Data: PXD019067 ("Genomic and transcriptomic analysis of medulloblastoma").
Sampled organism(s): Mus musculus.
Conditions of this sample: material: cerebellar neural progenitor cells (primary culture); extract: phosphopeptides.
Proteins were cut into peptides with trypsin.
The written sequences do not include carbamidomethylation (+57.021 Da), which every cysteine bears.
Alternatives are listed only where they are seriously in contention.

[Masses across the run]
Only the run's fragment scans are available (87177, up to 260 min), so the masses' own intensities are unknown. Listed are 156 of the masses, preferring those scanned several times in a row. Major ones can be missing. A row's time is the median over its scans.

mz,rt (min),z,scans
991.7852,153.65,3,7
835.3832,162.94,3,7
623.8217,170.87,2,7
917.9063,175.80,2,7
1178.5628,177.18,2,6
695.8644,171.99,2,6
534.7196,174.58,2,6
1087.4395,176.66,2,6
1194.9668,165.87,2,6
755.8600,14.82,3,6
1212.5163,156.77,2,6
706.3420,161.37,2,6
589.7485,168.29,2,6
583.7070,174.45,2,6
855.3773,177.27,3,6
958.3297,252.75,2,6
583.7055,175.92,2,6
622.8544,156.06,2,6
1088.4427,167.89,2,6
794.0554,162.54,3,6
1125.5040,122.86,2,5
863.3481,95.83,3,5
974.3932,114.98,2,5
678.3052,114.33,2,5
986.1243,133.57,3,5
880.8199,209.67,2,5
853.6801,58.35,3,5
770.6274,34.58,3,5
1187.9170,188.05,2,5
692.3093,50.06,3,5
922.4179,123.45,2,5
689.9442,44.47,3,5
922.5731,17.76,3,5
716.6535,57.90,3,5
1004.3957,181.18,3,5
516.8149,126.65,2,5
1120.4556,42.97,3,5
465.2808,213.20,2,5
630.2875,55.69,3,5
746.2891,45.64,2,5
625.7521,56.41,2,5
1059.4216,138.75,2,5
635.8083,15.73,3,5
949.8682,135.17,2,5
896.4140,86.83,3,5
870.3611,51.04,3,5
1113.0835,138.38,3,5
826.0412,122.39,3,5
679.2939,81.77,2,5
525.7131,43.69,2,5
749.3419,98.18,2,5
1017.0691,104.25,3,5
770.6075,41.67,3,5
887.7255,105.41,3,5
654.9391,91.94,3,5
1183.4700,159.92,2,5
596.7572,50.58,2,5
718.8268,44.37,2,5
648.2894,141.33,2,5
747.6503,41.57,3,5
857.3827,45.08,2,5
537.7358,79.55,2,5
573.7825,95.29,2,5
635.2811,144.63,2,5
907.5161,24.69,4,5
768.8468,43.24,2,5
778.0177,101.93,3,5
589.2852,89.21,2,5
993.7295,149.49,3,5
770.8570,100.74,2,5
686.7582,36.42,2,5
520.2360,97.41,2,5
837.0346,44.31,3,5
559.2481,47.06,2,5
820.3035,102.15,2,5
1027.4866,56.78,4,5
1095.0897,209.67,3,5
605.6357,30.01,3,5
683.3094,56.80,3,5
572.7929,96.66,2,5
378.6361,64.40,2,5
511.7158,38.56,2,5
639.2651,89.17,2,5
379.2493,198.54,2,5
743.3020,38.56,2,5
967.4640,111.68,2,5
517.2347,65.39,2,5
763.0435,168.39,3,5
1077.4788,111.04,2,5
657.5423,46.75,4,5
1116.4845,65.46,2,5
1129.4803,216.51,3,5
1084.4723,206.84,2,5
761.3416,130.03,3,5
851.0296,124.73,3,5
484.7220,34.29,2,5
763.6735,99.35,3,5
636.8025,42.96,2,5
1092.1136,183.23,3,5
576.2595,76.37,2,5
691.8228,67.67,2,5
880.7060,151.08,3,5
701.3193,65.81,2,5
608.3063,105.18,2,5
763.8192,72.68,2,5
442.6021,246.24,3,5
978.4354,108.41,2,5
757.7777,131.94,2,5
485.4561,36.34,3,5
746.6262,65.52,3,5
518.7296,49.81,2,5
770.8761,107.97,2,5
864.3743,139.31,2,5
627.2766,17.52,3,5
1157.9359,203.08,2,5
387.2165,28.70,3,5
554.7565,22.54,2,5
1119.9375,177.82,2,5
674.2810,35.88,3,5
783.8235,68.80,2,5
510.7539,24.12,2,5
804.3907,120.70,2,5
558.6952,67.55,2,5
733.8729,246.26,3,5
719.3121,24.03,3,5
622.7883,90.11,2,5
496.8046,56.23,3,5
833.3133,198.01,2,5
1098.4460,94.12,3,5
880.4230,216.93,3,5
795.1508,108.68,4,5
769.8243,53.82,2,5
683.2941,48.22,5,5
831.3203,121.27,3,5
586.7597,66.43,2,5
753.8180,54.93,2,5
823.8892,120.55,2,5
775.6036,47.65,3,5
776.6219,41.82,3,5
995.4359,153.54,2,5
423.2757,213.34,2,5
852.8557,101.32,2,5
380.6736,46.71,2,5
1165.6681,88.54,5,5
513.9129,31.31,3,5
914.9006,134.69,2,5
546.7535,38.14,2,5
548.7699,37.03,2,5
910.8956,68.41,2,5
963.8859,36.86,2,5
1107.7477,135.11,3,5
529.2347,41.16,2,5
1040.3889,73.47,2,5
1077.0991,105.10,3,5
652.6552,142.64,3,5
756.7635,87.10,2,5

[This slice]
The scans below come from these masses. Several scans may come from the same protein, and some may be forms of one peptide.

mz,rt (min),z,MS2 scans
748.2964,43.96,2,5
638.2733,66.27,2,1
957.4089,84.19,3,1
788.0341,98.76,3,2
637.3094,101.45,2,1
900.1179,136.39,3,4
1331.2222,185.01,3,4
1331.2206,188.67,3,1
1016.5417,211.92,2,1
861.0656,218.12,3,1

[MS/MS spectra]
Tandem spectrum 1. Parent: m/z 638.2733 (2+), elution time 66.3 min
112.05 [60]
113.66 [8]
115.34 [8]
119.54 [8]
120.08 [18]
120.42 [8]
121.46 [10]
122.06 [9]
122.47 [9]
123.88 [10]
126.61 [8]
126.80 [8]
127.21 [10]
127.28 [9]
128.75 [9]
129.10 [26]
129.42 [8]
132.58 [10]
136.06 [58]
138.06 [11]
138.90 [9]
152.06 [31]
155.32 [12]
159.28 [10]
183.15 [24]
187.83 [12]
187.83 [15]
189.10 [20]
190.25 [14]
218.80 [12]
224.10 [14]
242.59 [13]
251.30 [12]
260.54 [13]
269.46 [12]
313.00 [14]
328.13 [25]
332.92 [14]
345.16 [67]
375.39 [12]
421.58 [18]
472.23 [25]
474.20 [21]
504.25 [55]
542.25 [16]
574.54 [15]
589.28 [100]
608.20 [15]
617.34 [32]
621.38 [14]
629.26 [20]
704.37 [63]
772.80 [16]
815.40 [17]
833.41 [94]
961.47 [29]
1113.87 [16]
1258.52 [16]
Best match: S(+79.97)FQESLGQGSR (high)
From: Prickle-like protein 2 (Prickle2, Q80Y24)
Ions assigned: [(504.25, "y5"), (617.34, "y6"), (704.37, "y7"), (833.41, "y8"), (961.47, "y9"), (815.40, "y8-H2O"), (472.23, "y9-H2O++"), (345.16, "b3-H3PO4"), (474.20, "b4-H3PO4"), (589.28, "precursor-H3PO4++"), (120.08, "immonium F")]

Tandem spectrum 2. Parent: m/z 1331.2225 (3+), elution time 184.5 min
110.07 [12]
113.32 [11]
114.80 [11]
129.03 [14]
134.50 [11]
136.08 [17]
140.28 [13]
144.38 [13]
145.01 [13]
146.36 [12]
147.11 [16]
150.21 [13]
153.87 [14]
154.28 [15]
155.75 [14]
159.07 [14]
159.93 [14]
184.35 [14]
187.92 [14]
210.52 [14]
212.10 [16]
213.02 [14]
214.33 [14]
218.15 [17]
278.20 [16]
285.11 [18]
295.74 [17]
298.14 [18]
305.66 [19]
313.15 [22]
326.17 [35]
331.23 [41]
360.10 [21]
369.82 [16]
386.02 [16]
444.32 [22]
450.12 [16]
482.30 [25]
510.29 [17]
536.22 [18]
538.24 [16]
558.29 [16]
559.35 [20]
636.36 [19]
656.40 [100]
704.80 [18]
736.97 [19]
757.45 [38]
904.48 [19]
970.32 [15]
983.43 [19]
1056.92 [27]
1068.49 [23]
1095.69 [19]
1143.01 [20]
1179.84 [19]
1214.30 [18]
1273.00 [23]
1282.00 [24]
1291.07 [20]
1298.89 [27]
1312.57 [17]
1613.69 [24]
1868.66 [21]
Best match: IDEPNTPYHNMIGDDEDAYSDS(+79.97)EGNEVM(+15.99)TPDILAK (low); alternatively IDEPNTPYHNMIGDDEDAYS(+79.97)DSEGNEVM(+15.99)TPDILAK (very low); alternatively IDEPNT(+79.97)PYHNMIGDDEDAYSDSEGNEVM(+15.99)TPDILAK (very low)
Too few site-determining ions to place the modification firmly.
From: Protein phosphatase inhibitor 2 (Ppp1r2, Q9DCL8)
Ions assigned (first sequence): [(147.11, "y1"), (218.15, "y2"), (331.23, "y3"), (444.32, "y4"), (559.35, "y5"), (656.40, "y6"), (757.45, "y7"), (904.48, "y8"), (1312.57, "b11"), (313.15, "internal-PNT"), (326.17, "internal-PDI"), (360.10, "internal-DDE"), (510.29, "internal-PDILA"), (110.07, "immonium H"), (136.08, "immonium Y")]

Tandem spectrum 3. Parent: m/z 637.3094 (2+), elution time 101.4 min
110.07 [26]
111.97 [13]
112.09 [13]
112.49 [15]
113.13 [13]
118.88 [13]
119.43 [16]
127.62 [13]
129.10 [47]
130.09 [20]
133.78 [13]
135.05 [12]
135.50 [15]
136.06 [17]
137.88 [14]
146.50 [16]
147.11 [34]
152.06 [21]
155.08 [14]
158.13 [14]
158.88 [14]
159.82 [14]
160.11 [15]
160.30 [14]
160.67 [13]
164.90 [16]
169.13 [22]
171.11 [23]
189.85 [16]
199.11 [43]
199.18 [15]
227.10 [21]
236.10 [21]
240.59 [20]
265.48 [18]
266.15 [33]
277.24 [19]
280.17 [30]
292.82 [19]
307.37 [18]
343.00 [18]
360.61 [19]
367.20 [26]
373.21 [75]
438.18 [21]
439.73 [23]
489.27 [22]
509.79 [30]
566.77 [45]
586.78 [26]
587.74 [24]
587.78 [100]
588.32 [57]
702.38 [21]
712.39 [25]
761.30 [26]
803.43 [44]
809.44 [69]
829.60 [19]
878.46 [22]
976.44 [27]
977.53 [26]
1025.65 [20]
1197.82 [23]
Best match: TPVS(+79.97)PPELPEK (high)
From: EEF1A lysine methyltransferase 4 (Eef1akmt4, P0DPE0) (or a close relative)
Ions assigned: [(147.11, "y1"), (373.21, "y3"), (712.39, "y6"), (809.44, "y7"), (976.44, "y8"), (586.78, "y10++"), (199.11, "b2"), (129.10, "y1-H2O"), (130.09, "y1-NH3"), (878.46, "y8-H3PO4"), (439.73, "y8-H3PO4++"), (977.53, "y9-H3PO4"), (489.27, "y9-H3PO4++"), (280.17, "b3-H2O"), (367.20, "b4-H3PO4"), (803.43, "b8-H3PO4"), (171.11, "a2"), (588.32, "precursor-H3PO4++")]

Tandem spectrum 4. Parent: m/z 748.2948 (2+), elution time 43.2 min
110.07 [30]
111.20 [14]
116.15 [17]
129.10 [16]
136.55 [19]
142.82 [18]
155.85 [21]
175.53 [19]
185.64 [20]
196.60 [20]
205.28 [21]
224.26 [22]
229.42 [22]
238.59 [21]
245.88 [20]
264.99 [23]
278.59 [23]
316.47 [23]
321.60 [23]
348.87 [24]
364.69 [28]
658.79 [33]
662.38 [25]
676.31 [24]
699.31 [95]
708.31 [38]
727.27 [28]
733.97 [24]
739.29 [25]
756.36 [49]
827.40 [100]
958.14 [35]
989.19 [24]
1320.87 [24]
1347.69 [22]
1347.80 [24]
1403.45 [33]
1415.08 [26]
Best match: no confident match

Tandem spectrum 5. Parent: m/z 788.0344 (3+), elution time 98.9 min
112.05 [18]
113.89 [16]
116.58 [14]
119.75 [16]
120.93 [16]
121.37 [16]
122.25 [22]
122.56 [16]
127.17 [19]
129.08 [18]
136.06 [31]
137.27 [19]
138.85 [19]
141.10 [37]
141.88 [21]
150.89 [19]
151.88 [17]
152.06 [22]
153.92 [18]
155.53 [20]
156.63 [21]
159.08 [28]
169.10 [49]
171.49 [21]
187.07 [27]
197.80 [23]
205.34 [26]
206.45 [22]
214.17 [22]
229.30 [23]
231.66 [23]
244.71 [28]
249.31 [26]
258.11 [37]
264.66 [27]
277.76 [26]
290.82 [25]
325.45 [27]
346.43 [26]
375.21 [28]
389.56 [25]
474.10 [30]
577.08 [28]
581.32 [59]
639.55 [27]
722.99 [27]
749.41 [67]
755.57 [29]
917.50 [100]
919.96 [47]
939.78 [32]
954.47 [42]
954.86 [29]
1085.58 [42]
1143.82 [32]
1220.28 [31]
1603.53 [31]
Best match: DAAVS(+79.97)PDLGAGGDAPAPAPAPAHTR (fairly high)
From: Diacylglycerol O-acyltransferase 1 (Dgat1, Q9Z2A7)
Ions assigned: [(581.32, "y5"), (749.41, "y7"), (375.21, "y7++"), (917.50, "y9"), (1085.58, "y11"), (919.96, "y20++"), (187.07, "b2"), (258.11, "b3"), (954.47, "y21-H3PO4++"), (159.08, "a2")]

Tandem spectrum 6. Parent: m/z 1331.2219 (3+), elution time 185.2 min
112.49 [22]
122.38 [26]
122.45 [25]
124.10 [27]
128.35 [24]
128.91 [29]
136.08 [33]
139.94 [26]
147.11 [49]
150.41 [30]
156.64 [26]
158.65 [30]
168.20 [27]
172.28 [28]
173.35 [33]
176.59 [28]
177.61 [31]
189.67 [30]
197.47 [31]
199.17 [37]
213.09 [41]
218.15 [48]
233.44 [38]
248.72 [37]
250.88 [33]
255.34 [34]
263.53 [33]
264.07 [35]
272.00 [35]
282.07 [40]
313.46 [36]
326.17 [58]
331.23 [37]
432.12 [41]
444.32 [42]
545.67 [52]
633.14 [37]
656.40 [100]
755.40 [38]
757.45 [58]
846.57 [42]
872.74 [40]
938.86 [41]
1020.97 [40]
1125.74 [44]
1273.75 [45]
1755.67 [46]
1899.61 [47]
Best match: IDEPNT(+79.97)PYHNM(+15.99)IGDDEDAYSDSEGNEVMTPDILAK (very low); alternatively IDEPNT(+79.97)PYHNMIGDDEDAYSDSEGNEVM(+15.99)TPDILAK (very low); alternatively IDEPNTPYHNM(+15.99)IGDDEDAYSDS(+79.97)EGNEVMTPDILAK (very low)
Too few site-determining ions to place the modification firmly.
From: Protein phosphatase inhibitor 2 (Ppp1r2, Q9DCL8), if the peptide is right
Ions assigned (first sequence): [(147.11, "y1"), (218.15, "y2"), (331.23, "y3"), (444.32, "y4"), (656.40, "y6"), (757.45, "y7"), (326.17, "internal-PDI"), (136.08, "immonium Y")]

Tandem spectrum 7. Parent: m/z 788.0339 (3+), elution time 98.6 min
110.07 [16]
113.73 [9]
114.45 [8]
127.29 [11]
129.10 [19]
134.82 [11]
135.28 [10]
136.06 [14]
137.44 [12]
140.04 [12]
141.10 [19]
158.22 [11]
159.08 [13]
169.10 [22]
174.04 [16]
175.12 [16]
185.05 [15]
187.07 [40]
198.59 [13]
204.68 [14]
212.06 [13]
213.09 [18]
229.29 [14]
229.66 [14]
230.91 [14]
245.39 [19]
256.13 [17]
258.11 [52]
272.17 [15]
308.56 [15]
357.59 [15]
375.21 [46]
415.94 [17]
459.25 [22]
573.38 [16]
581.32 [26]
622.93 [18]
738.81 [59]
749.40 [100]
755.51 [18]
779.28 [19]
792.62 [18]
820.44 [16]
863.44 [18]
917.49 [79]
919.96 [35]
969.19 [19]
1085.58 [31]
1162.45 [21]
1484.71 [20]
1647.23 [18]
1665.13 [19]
Same precursor as scan 5 and at about the same time. The peaks in common include scan 5's b2, b3, y5, y7, y7++, y9, y11 and y20++.
Best match: DAAVS(+79.97)PDLGAGGDAPAPAPAPAHTR (fairly high)
From: Diacylglycerol O-acyltransferase 1 (Dgat1, Q9Z2A7)
Ions assigned: [(175.12, "y1"), (581.32, "y5"), (749.40, "y7"), (375.21, "y7++"), (820.44, "y8"), (917.49, "y9"), (459.25, "y9++"), (1085.58, "y11"), (919.96, "y20++"), (187.07, "b2"), (258.11, "b3"), (159.08, "a2"), (141.10, "internal-AP-CO"), (169.10, "internal-AP"), (213.09, "internal-PD"), (110.07, "immonium H")]

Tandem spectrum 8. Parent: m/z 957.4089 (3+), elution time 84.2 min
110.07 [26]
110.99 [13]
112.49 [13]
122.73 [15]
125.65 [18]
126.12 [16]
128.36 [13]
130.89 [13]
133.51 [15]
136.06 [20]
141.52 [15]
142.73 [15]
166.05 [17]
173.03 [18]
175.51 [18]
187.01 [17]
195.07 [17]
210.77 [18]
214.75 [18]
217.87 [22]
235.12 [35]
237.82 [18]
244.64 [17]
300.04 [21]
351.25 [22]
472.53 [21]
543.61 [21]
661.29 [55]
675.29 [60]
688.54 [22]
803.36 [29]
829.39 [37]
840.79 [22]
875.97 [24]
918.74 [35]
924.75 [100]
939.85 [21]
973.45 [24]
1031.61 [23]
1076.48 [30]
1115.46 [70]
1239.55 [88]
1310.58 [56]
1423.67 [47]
Best match: ET(+79.97)ETQDRGSEPHLAYCLQQEGDRA (low); alternatively ETET(+79.97)QDRGSEPHLAYCLQQEGDRA (very low); alternatively ETETQDRGS(+79.97)EPHLAYCLQQEGDRA (very low)
Too few site-determining ions to place the modification firmly.
From: Sphingomyelin phosphodiesterase 2 (Smpd2, O70572)
Ions assigned (first sequence): [(803.36, "y7"), (1076.48, "y9"), (1239.55, "y10"), (1310.58, "y11"), (1423.67, "y12"), (829.39, "y14++"), (1115.46, "b10-H3PO4"), (675.29, "b12-H3PO4++"), (924.75, "precursor-H3PO4+++"), (235.12, "internal-PH"), (110.07, "immonium H")]

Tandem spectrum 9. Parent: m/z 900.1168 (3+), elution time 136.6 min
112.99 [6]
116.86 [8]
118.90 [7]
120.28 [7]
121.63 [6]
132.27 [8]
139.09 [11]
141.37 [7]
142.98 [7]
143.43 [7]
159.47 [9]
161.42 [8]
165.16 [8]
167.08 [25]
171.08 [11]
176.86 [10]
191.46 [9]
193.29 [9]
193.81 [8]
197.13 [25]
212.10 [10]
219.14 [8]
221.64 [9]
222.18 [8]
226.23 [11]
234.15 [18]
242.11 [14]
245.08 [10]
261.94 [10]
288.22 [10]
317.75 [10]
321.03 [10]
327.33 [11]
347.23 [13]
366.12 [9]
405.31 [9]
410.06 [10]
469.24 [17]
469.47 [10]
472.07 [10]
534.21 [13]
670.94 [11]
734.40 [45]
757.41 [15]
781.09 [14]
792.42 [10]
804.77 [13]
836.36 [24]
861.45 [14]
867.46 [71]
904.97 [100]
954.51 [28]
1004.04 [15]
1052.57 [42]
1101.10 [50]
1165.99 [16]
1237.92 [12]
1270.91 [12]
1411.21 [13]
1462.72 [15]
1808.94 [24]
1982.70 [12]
Best match: TS(+79.97)AASPPVVPSAEQPRPIVEEELSK (low); alternatively TSAAS(+79.97)PPVVPSAEQPRPIVEEELSK (very low); alternatively T(+79.97)SAASPPVVPSAEQPRPIVEEELSK (very low)
Too few site-determining ions to place the modification firmly.
From: Protein phosphatase inhibitor 2 (Ppp1r2, Q9DCL8)
Ions assigned (first sequence): [(234.15, "y2"), (347.23, "y3"), (1808.94, "y16"), (904.97, "y16++"), (954.51, "y17++"), (1004.04, "y18++"), (1052.57, "y19++"), (1101.10, "y20++"), (171.08, "b2-H3PO4"), (242.11, "b3-H3PO4"), (792.42, "b9-H3PO4"), (867.46, "precursor-H3PO4+++"), (197.13, "internal-PV")]

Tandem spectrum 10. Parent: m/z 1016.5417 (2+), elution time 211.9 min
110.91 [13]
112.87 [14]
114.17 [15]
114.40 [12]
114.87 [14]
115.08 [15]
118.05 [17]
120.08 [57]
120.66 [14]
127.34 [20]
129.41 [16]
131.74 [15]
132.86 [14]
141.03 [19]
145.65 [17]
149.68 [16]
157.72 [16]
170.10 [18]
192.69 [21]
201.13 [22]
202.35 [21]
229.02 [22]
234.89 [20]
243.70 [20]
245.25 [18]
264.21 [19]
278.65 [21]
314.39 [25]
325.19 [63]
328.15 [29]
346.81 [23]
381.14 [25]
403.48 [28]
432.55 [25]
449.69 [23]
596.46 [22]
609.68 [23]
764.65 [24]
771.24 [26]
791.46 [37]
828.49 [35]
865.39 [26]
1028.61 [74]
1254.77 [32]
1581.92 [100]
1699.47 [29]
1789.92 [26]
Best match: S(+79.97)SPVPETILTVTPAATVLR (very low); alternatively SS(+79.97)PVPETILTVTPAATVLR (very low)
Too few site-determining ions to place the modification firmly.
From: Protein ELFN1 (Elfn1, Q8C8T7), if the peptide is right
Ions assigned (first sequence): [(828.49, "y8"), (1028.61, "y10"), (1254.77, "y12"), (1581.92, "y15"), (791.46, "y15++"), (328.15, "internal-PET")]

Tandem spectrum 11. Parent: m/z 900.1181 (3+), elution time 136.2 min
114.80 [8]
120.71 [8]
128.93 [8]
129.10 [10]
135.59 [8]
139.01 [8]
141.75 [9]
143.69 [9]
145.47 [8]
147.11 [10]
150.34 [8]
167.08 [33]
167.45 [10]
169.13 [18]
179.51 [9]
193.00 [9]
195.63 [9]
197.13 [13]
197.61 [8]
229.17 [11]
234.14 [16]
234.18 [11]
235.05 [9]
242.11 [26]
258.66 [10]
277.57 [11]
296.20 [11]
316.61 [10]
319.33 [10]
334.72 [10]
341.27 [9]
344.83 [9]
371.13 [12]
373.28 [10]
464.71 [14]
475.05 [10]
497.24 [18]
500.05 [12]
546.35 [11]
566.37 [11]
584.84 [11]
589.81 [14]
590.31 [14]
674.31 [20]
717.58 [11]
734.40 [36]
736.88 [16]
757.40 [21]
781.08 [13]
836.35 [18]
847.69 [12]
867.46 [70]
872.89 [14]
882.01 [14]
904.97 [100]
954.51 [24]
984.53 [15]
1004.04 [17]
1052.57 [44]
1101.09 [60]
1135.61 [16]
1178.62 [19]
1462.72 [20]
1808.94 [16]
Best match: TSAAS(+79.97)PPVVPSAEQPRPIVEEELSK (medium); alternatively TS(+79.97)AASPPVVPSAEQPRPIVEEELSK (very low)
Too few site-determining ions to place the modification firmly.
From: Protein phosphatase inhibitor 2 (Ppp1r2, Q9DCL8)
Ions assigned (first sequence): [(147.11, "y1"), (234.14, "y2"), (1808.94, "y16"), (904.97, "y16++"), (954.51, "y17++"), (1004.04, "y18++"), (1052.57, "y19++"), (1101.09, "y20++"), (129.10, "y1-H2O"), (1135.61, "y21-H3PO4++"), (242.11, "b3-H2O"), (497.24, "b6-H3PO4"), (867.46, "precursor-H3PO4+++"), (296.20, "internal-PVV")]

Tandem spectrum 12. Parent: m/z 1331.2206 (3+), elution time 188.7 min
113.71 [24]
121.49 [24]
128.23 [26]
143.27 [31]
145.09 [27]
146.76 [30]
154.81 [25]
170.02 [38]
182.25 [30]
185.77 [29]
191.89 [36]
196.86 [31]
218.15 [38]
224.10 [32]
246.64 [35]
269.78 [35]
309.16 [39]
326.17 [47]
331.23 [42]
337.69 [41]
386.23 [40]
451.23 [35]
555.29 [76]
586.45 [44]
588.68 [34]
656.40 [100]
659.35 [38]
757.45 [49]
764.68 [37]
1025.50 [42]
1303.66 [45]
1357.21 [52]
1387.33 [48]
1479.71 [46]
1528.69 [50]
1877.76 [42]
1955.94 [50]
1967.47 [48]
Best match: IDEPNT(+79.97)PYHNMIGDDEDAYSDSEGNEVM(+15.99)TPDILAK (low); alternatively IDEPNTPYHNMIGDDEDAYS(+79.97)DSEGNEVM(+15.99)TPDILAK (very low)
Too few site-determining ions to place the modification firmly.
From: Protein phosphatase inhibitor 2 (Ppp1r2, Q9DCL8), if the peptide is right
Ions assigned (first sequence): [(218.15, "y2"), (331.23, "y3"), (656.40, "y6"), (757.45, "y7"), (1303.66, "y12")]

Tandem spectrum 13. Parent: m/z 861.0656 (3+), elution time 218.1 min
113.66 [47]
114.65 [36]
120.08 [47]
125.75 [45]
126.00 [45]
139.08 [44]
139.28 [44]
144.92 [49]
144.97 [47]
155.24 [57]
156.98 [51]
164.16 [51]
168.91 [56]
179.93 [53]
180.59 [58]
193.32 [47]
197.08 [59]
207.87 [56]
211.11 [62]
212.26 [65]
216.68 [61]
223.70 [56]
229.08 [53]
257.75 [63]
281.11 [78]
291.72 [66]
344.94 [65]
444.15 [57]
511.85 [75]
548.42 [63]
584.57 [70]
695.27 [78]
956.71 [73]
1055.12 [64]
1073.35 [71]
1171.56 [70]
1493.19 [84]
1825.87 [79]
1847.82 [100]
Best match: unknown

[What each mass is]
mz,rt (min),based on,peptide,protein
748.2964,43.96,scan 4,not assigned,-
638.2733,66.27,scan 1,S(+79.97)FQESLGQGSR,Prickle2
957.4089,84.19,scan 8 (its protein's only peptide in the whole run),ET(+79.97)ETQDRGSEPHLAYCLQQEGDRA (site uncertain),Smpd2 (rests on one peptide)
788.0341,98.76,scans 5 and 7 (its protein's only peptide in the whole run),DAAVS(+79.97)PDLGAGGDAPAPAPAPAHTR,Dgat1 (rests on one peptide)
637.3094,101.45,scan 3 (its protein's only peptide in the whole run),TPVS(+79.97)PPELPEK,Eef1akmt4 (or a close relative) (rests on one peptide)
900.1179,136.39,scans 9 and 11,TSAAS(+79.97)PPVVPSAEQPRPIVEEELSK (site uncertain),Ppp1r2
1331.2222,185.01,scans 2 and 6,IDEPNTPYHNMIGDDEDAYSDS(+79.97)EGNEVM(+15.99)TPDILAK (site uncertain),Ppp1r2
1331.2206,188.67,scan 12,IDEPNT(+79.97)PYHNMIGDDEDAYSDSEGNEVM(+15.99)TPDILAK (only a guess),"Ppp1r2, if the peptide is right"
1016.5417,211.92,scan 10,S(+79.97)SPVPETILTVTPAATVLR (only a guess),"Elfn1, if the peptide is right"
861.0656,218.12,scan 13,not assigned,-

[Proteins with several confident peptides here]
- Scans 2, 9 and 11: 2 peptides of Protein phosphatase inhibitor 2 (Ppp1r2, Q9DCL8). These scans cover residues 19-43 and 69-103 of its 206 residues. Scans 6 and 12 may belong here too.